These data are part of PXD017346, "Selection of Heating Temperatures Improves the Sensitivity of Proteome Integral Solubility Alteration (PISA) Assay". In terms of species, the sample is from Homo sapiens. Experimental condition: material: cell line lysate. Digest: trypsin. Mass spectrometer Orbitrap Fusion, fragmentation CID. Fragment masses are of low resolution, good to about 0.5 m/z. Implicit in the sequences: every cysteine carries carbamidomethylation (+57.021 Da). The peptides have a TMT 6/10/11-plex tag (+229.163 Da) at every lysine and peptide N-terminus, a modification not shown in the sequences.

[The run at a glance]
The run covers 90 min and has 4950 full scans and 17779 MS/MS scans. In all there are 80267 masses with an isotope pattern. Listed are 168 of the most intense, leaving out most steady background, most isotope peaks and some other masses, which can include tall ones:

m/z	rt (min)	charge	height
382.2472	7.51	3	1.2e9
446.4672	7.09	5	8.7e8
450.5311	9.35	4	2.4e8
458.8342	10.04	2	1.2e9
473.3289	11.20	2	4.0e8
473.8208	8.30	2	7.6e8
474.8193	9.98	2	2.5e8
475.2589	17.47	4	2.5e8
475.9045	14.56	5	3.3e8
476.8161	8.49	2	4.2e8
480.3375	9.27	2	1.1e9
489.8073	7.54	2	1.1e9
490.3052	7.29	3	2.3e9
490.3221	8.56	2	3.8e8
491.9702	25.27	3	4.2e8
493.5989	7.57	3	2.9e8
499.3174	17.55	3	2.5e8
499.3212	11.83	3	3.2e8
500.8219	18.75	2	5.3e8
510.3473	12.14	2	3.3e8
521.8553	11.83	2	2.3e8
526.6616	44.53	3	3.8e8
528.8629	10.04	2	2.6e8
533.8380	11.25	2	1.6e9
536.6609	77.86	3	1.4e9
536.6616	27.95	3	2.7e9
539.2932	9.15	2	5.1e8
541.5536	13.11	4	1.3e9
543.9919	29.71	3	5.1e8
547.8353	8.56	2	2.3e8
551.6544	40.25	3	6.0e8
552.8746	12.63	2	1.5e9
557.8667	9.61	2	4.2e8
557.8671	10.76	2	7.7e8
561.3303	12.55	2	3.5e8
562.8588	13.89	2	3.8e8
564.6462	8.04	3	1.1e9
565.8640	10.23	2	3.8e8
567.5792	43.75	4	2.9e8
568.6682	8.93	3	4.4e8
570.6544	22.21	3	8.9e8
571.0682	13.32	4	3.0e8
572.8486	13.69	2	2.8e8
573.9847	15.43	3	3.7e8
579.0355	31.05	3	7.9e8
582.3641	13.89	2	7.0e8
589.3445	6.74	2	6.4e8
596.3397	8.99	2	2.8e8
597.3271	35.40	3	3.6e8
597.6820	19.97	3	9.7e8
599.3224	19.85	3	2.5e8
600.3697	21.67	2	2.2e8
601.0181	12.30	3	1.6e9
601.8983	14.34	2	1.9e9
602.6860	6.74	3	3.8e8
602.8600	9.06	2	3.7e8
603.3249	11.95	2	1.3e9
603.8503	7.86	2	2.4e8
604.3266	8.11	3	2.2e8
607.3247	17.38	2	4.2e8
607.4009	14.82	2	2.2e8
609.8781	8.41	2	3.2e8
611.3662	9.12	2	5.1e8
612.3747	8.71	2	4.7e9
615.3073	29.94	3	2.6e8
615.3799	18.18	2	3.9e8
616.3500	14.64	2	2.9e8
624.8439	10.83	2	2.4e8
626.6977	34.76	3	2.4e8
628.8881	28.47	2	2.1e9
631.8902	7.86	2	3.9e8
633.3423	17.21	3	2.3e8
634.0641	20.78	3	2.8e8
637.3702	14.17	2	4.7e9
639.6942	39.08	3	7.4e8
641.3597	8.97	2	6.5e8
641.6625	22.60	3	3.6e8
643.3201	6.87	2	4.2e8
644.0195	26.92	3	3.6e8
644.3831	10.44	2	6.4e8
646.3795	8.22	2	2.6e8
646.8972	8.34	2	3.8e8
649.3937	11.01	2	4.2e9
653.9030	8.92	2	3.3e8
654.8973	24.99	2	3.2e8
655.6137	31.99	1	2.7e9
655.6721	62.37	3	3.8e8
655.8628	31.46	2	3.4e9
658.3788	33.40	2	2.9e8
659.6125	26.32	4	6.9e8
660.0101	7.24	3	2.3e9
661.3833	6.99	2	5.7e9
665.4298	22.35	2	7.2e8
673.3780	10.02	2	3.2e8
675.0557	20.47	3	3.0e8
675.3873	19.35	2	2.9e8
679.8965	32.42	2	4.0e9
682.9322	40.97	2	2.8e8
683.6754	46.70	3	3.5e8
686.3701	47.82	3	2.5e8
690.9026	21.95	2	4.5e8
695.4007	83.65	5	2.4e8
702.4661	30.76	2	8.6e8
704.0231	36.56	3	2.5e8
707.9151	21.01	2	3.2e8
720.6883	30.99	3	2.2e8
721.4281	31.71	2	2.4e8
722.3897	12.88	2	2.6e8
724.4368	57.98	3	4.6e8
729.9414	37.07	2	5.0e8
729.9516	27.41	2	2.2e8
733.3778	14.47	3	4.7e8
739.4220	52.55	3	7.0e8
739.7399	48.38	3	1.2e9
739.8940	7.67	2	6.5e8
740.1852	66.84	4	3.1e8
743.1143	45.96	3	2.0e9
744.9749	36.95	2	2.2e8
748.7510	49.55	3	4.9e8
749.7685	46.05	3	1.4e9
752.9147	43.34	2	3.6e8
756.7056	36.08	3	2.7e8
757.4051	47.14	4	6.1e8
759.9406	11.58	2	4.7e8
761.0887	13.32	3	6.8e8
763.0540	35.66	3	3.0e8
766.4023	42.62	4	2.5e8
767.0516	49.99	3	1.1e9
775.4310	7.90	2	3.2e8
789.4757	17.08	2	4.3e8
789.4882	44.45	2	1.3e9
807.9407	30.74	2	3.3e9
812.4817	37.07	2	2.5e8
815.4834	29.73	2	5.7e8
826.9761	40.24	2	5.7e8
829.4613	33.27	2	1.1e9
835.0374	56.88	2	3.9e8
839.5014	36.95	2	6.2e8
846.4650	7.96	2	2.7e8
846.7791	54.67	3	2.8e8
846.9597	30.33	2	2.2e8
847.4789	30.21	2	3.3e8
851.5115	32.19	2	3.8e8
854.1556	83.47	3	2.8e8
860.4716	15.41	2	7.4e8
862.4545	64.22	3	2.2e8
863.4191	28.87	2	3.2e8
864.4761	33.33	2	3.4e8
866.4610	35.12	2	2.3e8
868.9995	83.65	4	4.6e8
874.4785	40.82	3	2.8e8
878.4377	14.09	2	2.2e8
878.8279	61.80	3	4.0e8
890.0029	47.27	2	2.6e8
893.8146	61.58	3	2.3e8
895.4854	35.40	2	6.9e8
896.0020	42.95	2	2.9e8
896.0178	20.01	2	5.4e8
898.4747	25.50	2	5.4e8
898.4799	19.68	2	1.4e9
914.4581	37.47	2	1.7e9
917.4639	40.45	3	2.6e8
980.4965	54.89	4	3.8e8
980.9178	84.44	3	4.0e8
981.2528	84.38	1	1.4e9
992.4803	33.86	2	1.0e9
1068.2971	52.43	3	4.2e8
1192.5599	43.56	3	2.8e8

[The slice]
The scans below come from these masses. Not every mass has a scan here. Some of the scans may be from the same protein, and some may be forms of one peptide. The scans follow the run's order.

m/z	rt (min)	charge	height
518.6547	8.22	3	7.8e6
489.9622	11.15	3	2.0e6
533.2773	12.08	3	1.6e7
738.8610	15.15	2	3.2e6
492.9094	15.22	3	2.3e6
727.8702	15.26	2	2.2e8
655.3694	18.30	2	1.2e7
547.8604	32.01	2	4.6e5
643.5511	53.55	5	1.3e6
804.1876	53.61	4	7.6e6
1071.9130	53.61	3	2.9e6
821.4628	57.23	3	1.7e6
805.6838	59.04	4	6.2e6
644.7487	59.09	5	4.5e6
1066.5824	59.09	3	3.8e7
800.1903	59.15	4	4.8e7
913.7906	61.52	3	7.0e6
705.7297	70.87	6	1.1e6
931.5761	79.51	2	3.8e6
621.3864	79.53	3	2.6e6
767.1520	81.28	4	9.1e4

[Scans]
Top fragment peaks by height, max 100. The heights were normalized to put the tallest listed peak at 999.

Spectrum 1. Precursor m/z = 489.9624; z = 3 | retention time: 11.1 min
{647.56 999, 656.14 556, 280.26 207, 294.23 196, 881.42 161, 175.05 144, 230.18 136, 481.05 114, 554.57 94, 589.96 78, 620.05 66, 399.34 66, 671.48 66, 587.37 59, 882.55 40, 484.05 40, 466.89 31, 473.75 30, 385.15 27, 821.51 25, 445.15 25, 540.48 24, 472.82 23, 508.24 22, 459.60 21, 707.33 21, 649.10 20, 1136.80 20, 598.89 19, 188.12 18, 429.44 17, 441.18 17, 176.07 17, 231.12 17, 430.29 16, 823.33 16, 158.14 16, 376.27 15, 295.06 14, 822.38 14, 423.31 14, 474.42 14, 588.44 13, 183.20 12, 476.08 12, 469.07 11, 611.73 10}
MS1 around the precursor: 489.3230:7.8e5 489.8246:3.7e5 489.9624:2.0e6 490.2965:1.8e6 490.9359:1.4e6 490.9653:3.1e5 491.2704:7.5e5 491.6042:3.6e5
Ranked matches:
#1 KPLYFADR, probability 0.99
Labelled peaks:
- 175.05: y1
- 294.23: b1^2+
- 399.34: b3^2+
- 481.05: b4^2+
- 484.05: p-H2O^3+
- 508.24: y4
- 554.57: b5^2+
- 587.37: b1
- 588.44: b1 iso1
- 589.96: b6^2+
- 647.56: b7^2+
- 671.48: y5
- 881.42: y7
- 882.55: y7 iso1

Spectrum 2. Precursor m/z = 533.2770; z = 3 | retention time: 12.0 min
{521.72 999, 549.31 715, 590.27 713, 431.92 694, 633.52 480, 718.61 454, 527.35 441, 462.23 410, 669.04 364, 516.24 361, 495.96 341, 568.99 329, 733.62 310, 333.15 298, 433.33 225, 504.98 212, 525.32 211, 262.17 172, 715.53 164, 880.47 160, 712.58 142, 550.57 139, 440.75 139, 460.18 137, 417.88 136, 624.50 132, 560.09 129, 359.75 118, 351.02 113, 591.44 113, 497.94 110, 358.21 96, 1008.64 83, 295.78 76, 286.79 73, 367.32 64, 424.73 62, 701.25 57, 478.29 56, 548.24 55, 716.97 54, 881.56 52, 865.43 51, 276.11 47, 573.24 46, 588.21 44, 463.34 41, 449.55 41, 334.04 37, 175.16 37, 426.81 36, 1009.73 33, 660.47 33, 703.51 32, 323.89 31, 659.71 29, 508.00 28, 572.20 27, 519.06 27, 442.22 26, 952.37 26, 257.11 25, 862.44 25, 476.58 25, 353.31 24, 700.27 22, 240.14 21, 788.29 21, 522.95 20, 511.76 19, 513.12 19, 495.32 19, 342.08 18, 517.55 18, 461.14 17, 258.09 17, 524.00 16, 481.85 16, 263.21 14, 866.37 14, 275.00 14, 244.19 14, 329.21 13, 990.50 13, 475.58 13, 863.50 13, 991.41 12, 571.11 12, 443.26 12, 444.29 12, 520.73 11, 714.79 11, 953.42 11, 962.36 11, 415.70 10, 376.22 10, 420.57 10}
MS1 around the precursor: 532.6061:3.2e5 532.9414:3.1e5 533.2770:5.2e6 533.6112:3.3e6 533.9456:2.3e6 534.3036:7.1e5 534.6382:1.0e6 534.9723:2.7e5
Ranked matches:
#1 TFAPSFQQEASR, probability 0.99
Labelled peaks:
- 175.16: y1
- 262.17: y2
- 295.78: y5^2+
- 333.15: y3
- 359.75: y6^2+
- 431.92: b6-H2O^2+
- 433.33: y7^2+
- 440.75: b6^2+
- 460.18: b2-H2O
- 461.14: b2-H2O iso1
- 462.23: y4
- 463.34: y4 iso1
- 478.29: b2
- 495.96: b7-H2O^2+
- 504.98: b7^2+
- 525.32: y9^2+
- 527.35: p-H2O^3+
- 549.31: b3
- 568.99: b8^2+
- 572.20: y5-H2O
- 573.24: y5-NH3
- 590.27: y5
- 591.44: y5 iso1
- 624.50: b9-H2O^2+
- 633.52: b9^2+
- 669.04: b10^2+
- 712.58: b11^2+
- 862.44: b6-H2O
- 863.50: b6-H2O iso1
- 865.43: y7
- 866.37: y7 iso1
- 880.47: b6
- 881.56: b6 iso1
- 952.37: y8
- 953.42: y8 iso1
- 1008.64: b7
- 1009.73: b7 iso1

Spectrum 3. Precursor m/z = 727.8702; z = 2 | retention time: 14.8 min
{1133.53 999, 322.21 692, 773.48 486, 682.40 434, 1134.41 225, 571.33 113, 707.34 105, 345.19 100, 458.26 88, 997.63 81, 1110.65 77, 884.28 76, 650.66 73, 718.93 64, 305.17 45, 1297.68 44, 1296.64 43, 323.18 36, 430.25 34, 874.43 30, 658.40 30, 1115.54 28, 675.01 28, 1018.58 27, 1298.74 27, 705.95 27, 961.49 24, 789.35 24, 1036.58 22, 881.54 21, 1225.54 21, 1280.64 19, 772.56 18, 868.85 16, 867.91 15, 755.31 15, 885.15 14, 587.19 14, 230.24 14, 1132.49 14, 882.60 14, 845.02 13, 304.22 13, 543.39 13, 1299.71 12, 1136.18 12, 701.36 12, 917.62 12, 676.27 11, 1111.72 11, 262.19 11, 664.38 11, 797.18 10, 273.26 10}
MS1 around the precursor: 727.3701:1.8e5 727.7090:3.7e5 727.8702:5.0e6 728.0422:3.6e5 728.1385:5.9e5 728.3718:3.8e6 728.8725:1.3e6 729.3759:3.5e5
Ranked matches:
#1 DIISDTSGDFR, probability 0.99
Labelled peaks:
- 305.17: y2-NH3
- 322.21: y2
- 345.19: b1
- 430.25: a2
- 458.26: b2
- 543.39: a3
- 571.33: b3
- 658.40: b4
- 682.40: y6
- 718.93: p-H2O^2+
- 773.48: b5
- 874.43: b6
- 884.28: y8
- 885.15: y8 iso1
- 961.49: b7
- 997.63: y9
- 1018.58: b8
- 1110.65: y10
- 1111.72: y10 iso1
- 1115.54: b9-H2O
- 1133.53: b9
- 1134.41: b9 iso1
- 1280.64: b10

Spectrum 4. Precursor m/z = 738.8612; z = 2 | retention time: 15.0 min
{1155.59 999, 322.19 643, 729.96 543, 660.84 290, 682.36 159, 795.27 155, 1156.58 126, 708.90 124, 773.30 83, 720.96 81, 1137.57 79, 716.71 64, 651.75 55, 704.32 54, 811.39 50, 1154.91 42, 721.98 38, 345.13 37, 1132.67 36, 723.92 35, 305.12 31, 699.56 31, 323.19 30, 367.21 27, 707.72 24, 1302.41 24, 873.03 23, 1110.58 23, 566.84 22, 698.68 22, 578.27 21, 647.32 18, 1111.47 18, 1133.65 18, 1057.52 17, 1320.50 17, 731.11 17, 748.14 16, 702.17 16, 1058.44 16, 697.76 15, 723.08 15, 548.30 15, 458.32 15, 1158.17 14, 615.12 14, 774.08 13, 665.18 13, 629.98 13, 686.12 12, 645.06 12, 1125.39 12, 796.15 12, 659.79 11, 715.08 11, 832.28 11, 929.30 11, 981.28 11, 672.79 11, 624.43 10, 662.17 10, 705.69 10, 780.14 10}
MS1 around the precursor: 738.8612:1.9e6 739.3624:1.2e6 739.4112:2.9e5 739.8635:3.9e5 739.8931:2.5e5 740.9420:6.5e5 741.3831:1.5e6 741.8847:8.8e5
Against scan 3, this peptide measures about 21.98 Da heavier. Shared peaks include that scan's b1, y2 and y6. Shifted by that mass: scan 3's b5 to 795.27, b9 to 1155.59, b10 to 1302.41, y10 to 1132.67.
Ranked matches:
#1 DIISDTSGDFR, carrying a sodium ion in place of a proton (+21.982 Da) at an undetermined site, probability 0.90
Labelled peaks:
- 305.12: y2-NH3
- 322.19: y2
- 345.13: b1
- 566.84: y10^2+
- 682.36: y6
- 729.96: p-H2O^2+
- 795.27: b5
- 796.15: b5 iso1
- 1132.67: y10
- 1133.65: y10 iso1
- 1137.57: b9-H2O
- 1155.59: b9
- 1156.58: b9 iso1
- 1302.41: b10

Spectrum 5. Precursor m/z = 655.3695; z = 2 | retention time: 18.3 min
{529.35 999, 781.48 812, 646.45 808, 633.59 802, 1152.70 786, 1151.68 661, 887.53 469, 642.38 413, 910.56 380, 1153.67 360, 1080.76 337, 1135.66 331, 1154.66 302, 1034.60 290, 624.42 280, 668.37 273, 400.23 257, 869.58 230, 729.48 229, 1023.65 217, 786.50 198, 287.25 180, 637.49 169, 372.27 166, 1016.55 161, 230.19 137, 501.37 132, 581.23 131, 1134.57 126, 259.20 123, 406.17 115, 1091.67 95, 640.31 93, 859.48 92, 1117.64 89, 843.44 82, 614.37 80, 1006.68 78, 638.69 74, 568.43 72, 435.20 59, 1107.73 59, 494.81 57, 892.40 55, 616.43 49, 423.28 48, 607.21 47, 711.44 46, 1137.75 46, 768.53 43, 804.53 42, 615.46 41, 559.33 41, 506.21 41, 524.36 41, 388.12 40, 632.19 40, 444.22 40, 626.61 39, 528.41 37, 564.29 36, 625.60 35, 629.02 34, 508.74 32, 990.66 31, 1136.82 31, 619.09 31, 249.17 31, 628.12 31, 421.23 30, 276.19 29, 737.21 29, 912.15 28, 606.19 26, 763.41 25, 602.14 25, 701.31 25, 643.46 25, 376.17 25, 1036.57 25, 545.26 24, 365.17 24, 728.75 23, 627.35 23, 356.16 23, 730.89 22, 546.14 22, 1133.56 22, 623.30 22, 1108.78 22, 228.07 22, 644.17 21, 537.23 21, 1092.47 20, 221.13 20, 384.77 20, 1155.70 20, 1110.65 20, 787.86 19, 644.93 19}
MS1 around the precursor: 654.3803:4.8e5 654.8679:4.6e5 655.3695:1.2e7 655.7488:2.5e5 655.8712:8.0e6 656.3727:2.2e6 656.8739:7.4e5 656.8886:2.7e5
Ranked matches:
#1 GLEISGTFTR, probability 0.99
Labelled peaks:
- 259.20: a1 or y2-NH3
- 276.19: y2
- 287.25: b1
- 372.27: a2
- 400.23: b2
- 406.17: y3-NH3
- 423.28: y3
- 501.37: a3
- 524.36: y4
- 529.35: b3
- 564.29: y5-NH3
- 581.23: y5
- 614.37: a4
- 624.42: b4-H2O
- 625.60: b4-H2O iso1
- 642.38: b4
- 643.46: b4 iso1
- 646.45: p-H2O^2+
- 668.37: y6
- 711.44: b5-H2O
- 729.48: b5
- 763.41: y7-H2O
- 768.53: b6-H2O
- 781.48: y7
- 786.50: b6
- 869.58: b7-H2O
- 887.53: b7
- 892.40: y8-H2O
- 910.56: y8
- 1016.55: b8-H2O
- 1023.65: y9
- 1034.60: b8
- 1117.64: b9-H2O
- 1135.66: b9
- 1136.82: b9 iso1

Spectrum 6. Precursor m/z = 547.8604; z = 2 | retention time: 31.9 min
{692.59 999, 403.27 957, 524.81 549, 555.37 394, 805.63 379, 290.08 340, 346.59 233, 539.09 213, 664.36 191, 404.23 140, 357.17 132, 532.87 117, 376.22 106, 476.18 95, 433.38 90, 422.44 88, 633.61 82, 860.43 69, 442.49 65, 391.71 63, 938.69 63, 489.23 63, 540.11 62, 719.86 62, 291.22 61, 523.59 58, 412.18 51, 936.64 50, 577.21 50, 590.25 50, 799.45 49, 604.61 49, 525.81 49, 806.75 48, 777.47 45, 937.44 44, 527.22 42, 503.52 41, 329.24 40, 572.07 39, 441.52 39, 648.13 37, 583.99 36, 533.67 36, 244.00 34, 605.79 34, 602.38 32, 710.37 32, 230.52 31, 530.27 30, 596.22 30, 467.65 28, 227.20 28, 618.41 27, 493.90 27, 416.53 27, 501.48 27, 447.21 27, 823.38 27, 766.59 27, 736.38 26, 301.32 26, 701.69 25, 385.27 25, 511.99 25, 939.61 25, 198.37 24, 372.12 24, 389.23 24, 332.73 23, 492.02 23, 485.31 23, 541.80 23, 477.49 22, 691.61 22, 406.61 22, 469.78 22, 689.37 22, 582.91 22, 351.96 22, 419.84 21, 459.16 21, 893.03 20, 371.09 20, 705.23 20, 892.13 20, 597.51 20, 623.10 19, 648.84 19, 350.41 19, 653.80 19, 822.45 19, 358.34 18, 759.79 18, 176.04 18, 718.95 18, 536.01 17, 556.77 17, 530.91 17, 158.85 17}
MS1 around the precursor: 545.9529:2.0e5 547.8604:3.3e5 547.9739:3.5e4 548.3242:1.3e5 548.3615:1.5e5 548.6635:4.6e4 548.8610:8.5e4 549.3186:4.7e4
Ranked matches: none found

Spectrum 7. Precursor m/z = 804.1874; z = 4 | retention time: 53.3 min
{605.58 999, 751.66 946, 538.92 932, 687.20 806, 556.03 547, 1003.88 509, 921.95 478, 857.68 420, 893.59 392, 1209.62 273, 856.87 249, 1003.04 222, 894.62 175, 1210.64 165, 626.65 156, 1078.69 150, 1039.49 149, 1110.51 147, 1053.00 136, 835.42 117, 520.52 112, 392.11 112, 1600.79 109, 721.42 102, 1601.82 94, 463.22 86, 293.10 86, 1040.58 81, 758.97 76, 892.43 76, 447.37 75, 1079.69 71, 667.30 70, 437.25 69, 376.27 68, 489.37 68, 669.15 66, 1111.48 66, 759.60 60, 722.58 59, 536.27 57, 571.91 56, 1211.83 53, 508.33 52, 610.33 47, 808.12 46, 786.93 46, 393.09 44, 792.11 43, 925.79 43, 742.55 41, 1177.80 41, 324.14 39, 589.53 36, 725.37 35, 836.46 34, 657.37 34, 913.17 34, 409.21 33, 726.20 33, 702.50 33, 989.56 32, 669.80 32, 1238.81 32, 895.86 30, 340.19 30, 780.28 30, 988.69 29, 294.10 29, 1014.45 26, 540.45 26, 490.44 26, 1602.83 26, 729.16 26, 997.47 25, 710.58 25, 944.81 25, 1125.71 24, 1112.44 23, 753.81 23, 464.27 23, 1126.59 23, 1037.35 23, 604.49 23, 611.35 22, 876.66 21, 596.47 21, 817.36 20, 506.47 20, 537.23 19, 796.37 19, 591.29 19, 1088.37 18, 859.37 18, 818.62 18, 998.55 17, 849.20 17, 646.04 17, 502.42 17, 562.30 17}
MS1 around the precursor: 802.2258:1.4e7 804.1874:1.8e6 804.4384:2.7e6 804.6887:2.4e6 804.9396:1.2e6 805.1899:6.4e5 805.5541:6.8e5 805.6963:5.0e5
Ranked matches:
#1 DM[+15.9949]ETIGFAVYEVPPELVGQPAVHLK, probability 0.99
Labelled peaks:
- 376.27: y1
- 489.37: y2
- 490.44: y2 iso1
- 520.52: b7^2+
- 538.92: y13^3+
- 556.03: b8^2+
- 605.58: b9^2+
- 710.58: y11^2+
- 751.66: b11^2+
- 758.97: y12^2+
- 817.36: b5-H2O
- 835.42: b5
- 836.46: b5 iso1
- 856.87: y14^2+
- 892.43: b6
- 893.59: y6
- 894.62: y6 iso1
- 921.95: y15^2+
- 1003.04: y16^2+
- 1039.49: b7
- 1040.58: b7 iso1
- 1053.00: y17^2+
- 1078.69: y8
- 1079.69: y8 iso1
- 1110.51: b8
- 1111.48: b8 iso1
- 1177.80: y9
- 1209.62: b9
- 1210.64: b9 iso1
- 1600.79: b12
- 1601.82: b12 iso1

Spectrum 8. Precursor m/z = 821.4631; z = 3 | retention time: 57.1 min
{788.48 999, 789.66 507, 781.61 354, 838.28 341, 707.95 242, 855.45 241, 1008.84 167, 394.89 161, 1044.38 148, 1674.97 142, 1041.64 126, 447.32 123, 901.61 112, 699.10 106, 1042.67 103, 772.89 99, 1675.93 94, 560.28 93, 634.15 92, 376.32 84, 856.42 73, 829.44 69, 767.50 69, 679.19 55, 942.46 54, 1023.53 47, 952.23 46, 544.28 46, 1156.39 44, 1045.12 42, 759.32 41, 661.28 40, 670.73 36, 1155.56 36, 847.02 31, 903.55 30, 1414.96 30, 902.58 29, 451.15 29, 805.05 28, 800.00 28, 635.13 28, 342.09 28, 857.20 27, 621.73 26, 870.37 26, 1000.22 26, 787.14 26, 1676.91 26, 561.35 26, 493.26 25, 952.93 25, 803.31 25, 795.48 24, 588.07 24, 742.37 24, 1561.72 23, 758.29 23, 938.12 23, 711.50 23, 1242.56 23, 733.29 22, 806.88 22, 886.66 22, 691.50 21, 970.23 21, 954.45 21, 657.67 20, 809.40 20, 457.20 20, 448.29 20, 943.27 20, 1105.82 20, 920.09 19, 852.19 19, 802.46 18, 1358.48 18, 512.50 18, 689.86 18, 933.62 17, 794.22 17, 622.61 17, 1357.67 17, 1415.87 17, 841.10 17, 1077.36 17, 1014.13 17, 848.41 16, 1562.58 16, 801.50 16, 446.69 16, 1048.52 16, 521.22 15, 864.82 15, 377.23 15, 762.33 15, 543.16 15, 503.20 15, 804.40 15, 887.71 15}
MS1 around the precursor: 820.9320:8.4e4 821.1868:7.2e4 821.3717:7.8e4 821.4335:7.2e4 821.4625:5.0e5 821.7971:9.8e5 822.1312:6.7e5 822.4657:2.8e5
Ranked matches:
#1 LNSPTLSVNSDGFIPMLAK, probability 0.99
Labelled peaks:
- 376.32: y1
- 377.23: y1 iso1
- 394.89: y5^2+
- 447.32: y2
- 448.29: y2 iso1
- 457.20: b2
- 544.28: b3
- 560.28: y3
- 561.35: y3 iso1
- 691.50: y4
- 699.10: b12-H2O^2+
- 707.95: b12^2+
- 711.50: y11^2+
- 742.37: b5
- 772.89: b13-H2O^2+ or b13-NH3^2+
- 781.61: b13^2+
- 788.48: y5
- 789.66: y5 iso1
- 795.48: y13-H2O^2+
- 838.28: b14^2+
- 855.45: b6
- 856.42: b6 iso1
- 886.66: b15^2+
- 901.61: y6
- 942.46: b7
- 943.27: b7 iso1
- 1008.84: b17^2+
- 1023.53: b8-H2O
- 1041.64: b8
- 1042.67: b8 iso1
- 1044.38: b18^2+
- 1155.56: b9
- 1242.56: b10
- 1561.72: b13
- 1562.58: b13 iso1
- 1674.97: b14
- 1675.93: b14 iso1

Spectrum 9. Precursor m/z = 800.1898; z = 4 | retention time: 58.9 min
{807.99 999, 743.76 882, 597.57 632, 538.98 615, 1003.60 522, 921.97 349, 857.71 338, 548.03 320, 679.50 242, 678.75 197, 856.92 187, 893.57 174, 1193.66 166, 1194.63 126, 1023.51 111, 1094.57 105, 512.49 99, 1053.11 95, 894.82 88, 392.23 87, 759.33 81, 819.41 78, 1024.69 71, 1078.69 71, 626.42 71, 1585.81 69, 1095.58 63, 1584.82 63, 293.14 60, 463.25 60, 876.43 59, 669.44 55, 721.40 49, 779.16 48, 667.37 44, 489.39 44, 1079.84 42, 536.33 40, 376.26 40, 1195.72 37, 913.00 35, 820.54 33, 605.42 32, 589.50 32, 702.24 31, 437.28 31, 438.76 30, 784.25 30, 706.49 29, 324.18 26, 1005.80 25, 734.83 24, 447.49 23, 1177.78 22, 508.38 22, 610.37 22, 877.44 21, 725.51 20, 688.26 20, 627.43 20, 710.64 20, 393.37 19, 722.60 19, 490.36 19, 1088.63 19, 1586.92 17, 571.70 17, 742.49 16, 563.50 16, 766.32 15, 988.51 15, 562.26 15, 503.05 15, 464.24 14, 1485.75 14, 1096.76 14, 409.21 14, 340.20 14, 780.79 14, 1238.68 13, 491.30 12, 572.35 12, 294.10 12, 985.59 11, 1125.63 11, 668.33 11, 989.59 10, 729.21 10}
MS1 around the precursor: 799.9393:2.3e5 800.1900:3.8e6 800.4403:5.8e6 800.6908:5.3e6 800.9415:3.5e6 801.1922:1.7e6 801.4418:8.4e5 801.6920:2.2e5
Compared with scan 7, this peptide measures about 15.99 Da lighter. Shared peaks include scan 7's y2, y6, y8, y9, y12^2+, y13^3+, y14^2+ and y15^2+. Shifted by that mass, divided by the ion's charge: that scan's b5 to 819.41, b6 to 876.43, b7 to 1023.51, b7^2+ to 512.49, b8 to 1094.57.
Ranked matches:
#1 DMETIGFAVYEVPPELVGQPAVHLK, probability 0.99
Labelled peaks:
- 376.26: y1
- 447.49: y6^2+
- 489.39: y2
- 490.36: y2 iso1
- 512.49: b7^2+
- 538.98: y13^3+
- 548.03: b8^2+
- 589.50: y9^2+
- 597.57: b9^2+
- 605.42: b3
- 626.42: y3
- 627.43: y3 iso1
- 678.75: b10^2+
- 688.26: b4-H2O
- 725.51: y4
- 759.33: y12^2+
- 819.41: b5
- 820.54: b5 iso1
- 856.92: y14^2+
- 876.43: b6
- 877.44: b6 iso1
- 893.57: y6
- 921.97: y15^2+
- 1023.51: b7
- 1024.69: b7 iso1
- 1078.69: y8
- 1079.84: y8 iso1
- 1094.57: b8
- 1095.58: b8 iso1
- 1177.78: y9
- 1193.66: b9
- 1194.63: b9 iso1
- 1485.75: b11
- 1584.82: b12
- 1585.81: b12 iso1

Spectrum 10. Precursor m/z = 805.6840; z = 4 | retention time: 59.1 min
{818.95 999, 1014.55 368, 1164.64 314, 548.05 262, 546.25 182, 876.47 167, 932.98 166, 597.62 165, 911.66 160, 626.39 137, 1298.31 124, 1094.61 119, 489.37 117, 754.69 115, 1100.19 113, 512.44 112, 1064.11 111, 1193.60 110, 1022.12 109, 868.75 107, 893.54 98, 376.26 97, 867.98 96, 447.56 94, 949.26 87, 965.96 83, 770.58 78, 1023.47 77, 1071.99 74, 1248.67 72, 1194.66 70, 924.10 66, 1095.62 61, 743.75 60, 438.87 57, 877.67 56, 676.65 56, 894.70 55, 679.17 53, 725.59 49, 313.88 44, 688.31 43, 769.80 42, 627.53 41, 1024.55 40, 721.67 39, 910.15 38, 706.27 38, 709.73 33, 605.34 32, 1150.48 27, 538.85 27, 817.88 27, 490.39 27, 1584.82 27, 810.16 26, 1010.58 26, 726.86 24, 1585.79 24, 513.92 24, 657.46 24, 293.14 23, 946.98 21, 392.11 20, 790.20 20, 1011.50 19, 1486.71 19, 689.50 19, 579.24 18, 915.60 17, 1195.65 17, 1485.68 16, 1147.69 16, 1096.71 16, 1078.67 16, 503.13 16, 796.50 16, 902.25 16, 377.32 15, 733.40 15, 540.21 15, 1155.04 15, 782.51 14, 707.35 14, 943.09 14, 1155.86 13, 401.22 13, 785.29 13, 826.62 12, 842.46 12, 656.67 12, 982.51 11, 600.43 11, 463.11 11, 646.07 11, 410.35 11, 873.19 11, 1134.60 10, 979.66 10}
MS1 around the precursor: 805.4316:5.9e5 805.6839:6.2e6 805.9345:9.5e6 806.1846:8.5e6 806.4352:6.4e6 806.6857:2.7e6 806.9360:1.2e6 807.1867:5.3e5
Relative to scan 9, this peptide measures about 21.98 Da heavier. The peaks in common include scan 9's b9, b12, y1, y2, y3, y4, y6 and y6^2+. Shifted by that mass, divided by the ion's charge: that scan's y13^3+ to 546.25, y14^2+ to 867.98, y15^2+ to 932.98.
Ranked matches:
#1 DMETIGFAVYEVPPELVGQPAVHLK plus a sodium ion in place of a proton (+21.982 Da), site not determined, probability 0.90
Labelled peaks:
- 313.88: y3^2+
- 376.26: y1
- 377.32: y1 iso1
- 447.56: y6^2+
- 489.37: y2
- 490.39: y2 iso1
- 512.44: b7^2+
- 546.25: y13^3+
- 548.05: b8^2+
- 605.34: b3
- 626.39: y3
- 627.53: y3 iso1
- 688.31: b4-H2O
- 689.50: b4-H2O iso1
- 706.27: b4
- 707.35: b4 iso1
- 725.59: y4
- 818.95: y13^2+
- 867.98: y14^2+
- 876.47: b6
- 893.54: y6
- 894.70: y6 iso1
- 932.98: y15^2+
- 1014.55: y16^2+
- 1022.12: b16^2+
- 1023.47: b7
- 1024.55: b7 iso1
- 1094.61: b8
- 1095.62: b8 iso1
- 1100.19: b18^2+
- 1193.60: b9
- 1194.66: b9 iso1
- 1584.82: b12
- 1585.79: b12 iso1

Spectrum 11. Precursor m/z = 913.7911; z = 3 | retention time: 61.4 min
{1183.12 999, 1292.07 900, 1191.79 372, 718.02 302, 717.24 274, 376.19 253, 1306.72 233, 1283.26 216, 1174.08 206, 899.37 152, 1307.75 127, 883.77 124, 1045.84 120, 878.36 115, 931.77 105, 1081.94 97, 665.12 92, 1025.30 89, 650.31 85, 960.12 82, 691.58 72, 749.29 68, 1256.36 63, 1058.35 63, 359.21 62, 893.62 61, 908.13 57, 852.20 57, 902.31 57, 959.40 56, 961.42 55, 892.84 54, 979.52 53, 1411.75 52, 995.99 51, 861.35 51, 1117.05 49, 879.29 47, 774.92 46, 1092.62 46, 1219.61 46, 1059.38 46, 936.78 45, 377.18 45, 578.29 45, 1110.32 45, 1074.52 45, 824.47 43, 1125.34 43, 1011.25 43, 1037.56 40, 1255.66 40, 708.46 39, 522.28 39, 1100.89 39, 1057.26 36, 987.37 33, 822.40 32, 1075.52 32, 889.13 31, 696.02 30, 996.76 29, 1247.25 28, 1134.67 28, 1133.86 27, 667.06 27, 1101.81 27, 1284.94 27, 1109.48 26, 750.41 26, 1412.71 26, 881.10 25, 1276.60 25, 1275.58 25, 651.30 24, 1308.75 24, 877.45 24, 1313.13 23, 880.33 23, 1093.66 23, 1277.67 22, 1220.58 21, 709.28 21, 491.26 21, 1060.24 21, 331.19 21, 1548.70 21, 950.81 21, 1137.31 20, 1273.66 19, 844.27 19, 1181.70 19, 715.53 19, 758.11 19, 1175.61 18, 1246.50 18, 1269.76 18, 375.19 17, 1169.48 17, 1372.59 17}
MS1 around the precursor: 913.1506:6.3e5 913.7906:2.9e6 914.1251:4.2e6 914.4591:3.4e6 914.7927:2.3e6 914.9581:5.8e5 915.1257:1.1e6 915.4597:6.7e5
Ranked matches: no reliable match

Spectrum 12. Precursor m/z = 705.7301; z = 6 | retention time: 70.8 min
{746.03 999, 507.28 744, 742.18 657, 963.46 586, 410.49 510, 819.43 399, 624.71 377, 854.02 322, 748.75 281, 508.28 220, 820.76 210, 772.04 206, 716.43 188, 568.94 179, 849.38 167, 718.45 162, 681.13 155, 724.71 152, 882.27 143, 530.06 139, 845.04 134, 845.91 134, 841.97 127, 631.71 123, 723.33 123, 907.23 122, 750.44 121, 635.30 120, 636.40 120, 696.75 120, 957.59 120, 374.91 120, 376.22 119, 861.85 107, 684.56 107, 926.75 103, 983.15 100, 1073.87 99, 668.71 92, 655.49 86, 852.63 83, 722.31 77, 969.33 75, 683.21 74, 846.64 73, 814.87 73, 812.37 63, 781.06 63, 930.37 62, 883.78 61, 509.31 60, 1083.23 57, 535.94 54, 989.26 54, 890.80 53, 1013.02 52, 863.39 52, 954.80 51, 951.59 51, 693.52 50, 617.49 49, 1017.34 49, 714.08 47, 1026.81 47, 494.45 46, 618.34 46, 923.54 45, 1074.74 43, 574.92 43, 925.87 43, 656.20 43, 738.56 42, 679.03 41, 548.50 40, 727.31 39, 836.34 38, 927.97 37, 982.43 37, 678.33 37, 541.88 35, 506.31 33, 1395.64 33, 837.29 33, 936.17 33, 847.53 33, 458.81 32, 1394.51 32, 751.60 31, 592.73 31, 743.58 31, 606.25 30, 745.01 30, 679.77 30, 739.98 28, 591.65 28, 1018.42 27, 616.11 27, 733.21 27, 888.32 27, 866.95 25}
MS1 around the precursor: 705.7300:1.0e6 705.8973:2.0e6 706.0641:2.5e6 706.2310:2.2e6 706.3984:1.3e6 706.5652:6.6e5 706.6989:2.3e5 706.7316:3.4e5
Ranked matches:
#1 NSFGLAPAAPLQVHAPLSPNQTVEISLPLSTVGSVMK, probability 0.90
Labelled peaks:
- 376.22: y1
- 410.49: b6^2+
- 507.28: y2
- 508.28: y2 iso1
- 606.25: y3
- 624.71: y10^2+
- 635.30: b4
- 681.13: y11^2+
- 693.52: y4
- 724.71: y12^2+
- 750.44: y5
- 751.60: y5 iso1
- 819.43: b6
- 849.38: y6
- 852.63: b15^2+
- 957.59: b17^2+

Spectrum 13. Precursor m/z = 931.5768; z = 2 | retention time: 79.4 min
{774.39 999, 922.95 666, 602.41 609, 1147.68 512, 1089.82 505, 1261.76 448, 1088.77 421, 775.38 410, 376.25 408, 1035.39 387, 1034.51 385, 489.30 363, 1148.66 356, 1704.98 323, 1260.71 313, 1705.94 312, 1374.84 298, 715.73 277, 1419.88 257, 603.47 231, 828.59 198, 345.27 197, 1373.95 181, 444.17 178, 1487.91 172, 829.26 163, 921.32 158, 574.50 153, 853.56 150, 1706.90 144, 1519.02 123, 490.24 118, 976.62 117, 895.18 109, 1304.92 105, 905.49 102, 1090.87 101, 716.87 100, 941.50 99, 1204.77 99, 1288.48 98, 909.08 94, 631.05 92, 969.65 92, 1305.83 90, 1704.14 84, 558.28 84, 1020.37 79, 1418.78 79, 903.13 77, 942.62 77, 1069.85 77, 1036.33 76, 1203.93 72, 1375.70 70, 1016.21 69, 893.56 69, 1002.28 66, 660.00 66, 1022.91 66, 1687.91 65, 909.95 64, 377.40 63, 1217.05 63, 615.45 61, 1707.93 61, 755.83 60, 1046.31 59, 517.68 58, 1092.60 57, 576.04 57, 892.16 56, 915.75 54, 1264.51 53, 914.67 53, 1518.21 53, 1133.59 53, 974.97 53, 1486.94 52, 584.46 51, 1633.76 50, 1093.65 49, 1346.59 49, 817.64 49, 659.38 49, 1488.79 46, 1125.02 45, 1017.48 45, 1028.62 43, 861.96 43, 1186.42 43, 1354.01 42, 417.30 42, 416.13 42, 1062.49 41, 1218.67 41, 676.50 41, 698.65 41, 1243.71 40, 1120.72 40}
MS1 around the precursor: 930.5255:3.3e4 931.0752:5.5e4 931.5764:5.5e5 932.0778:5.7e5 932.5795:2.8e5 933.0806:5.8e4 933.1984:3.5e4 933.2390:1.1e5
Ranked matches:
#1 DVNTDFLLILLK, probability 0.99
Labelled peaks:
- 345.27: b1
- 376.25: y1
- 377.40: y1 iso1
- 444.17: b2
- 489.30: y2
- 490.24: y2 iso1
- 558.28: b3
- 584.46: y3-H2O
- 602.41: y3
- 603.47: y3 iso1
- 659.38: b4
- 715.73: y4
- 716.87: y4 iso1
- 774.39: b5
- 775.38: b5 iso1
- 828.59: y5
- 893.56: a6
- 921.32: b6
- 922.95: p-H2O^2+
- 1017.48: b7-NH3
- 1034.51: b7
- 1088.77: y7
- 1147.68: b8
- 1148.66: b8 iso1
- 1203.93: y8
- 1243.71: b9-NH3
- 1260.71: b9
- 1304.92: y9
- 1305.83: y9 iso1
- 1486.94: b11

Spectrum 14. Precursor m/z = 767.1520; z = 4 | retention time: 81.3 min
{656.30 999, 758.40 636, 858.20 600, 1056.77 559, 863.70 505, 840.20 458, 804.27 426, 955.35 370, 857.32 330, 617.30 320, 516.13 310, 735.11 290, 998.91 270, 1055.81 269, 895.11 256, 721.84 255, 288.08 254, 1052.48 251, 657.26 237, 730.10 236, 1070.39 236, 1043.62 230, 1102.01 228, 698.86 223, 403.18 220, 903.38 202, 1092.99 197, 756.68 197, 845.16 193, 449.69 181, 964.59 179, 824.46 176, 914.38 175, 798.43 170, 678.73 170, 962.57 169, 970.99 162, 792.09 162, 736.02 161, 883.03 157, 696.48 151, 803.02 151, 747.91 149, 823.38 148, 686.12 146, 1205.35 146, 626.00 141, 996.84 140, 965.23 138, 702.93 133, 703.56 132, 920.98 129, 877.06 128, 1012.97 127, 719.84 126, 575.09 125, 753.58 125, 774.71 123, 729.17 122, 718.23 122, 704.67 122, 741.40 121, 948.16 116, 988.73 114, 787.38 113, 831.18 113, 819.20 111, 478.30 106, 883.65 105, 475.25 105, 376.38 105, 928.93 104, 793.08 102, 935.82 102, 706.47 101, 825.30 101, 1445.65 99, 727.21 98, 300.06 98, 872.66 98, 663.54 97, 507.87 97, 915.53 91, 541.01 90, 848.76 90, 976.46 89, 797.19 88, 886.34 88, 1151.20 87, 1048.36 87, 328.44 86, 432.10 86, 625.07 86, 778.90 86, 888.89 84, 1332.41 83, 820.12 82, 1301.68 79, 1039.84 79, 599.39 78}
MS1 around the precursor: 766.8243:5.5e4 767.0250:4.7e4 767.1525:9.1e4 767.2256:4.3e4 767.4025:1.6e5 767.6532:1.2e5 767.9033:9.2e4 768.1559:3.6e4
Ranked matches:
#1 LALEPDSPCTFLSAGEDAVVFTIDLR, probability 0.99
Labelled peaks:
- 288.08: y2
- 403.18: y3
- 516.13: y4
- 599.39: y5-H2O
- 617.30: y5
- 656.30: b4
- 657.26: b4 iso1
- 703.56: y13^2+
- 857.32: b14-H2O^2+
- 877.06: y16^2+
- 895.11: b15^2+
- 955.35: b7
- 962.57: y8
- 1052.48: b8
- 1102.01: b19^2+

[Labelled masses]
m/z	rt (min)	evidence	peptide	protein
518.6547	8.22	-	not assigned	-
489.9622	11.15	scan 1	KPLYFADR	ANXA2
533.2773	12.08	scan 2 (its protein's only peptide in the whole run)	TFAPSFQQEASR	CDCP1 (rests on one peptide)
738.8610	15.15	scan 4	DIISDTSGDFR and a sodium ion in place of a proton (+21.982 Da), position not fixed by the fragments	ANXA2 (or a close relative)
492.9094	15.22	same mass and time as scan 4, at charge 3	DIISDTSGDFR with a sodium ion in place of a proton (+21.982 Da) (unlocalised)	ANXA2 (or a close relative)
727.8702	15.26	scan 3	DIISDTSGDFR	ANXA2 (or a close relative)
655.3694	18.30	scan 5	GLEISGTFTR	AP1B1
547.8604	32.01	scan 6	not assigned	-
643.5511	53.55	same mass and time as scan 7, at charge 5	DM[+15.9949]ETIGFAVYEVPPELVGQPAVHLK	CAPN1
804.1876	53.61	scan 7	DM[+15.9949]ETIGFAVYEVPPELVGQPAVHLK	CAPN1
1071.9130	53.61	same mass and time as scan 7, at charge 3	DM[+15.9949]ETIGFAVYEVPPELVGQPAVHLK	CAPN1
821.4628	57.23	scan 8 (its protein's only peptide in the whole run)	LNSPTLSVNSDGFIPMLAK	COG3 (rests on one peptide)
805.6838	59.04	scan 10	DMETIGFAVYEVPPELVGQPAVHLK plus a sodium ion in place of a proton (+21.982 Da), site not determined	CAPN1
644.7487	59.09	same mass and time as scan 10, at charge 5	DMETIGFAVYEVPPELVGQPAVHLK + a sodium ion in place of a proton (+21.982 Da) (site open)	CAPN1
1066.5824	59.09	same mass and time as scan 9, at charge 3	DMETIGFAVYEVPPELVGQPAVHLK	CAPN1
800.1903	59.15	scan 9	DMETIGFAVYEVPPELVGQPAVHLK	CAPN1
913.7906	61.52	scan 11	not assigned	-
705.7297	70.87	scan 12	NSFGLAPAAPLQVHAPLSPNQTVEISLPLSTVGSVMK	AP1B1
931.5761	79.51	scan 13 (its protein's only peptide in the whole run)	DVNTDFLLILLK	DHX30 (rests on one peptide)
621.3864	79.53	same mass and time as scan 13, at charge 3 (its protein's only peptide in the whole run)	DVNTDFLLILLK	DHX30 (rests on one peptide)
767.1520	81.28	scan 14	LALEPDSPCTFLSAGEDAVVFTIDLR	DCAF8

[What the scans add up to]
- Scans 1, 3 and 4: 2 peptides of Annexin A2 (ANXA2, P07355). These scans cover residues 158-168 and 266-273 of its 339 residues. 1 of the peptides could also come from a close relative.
- Scans 5 and 12: 2 peptides of AP-1 complex subunit beta-1 (AP1B1, Q10567). These scans cover residues 731-740 and 769-805 of its 949 residues.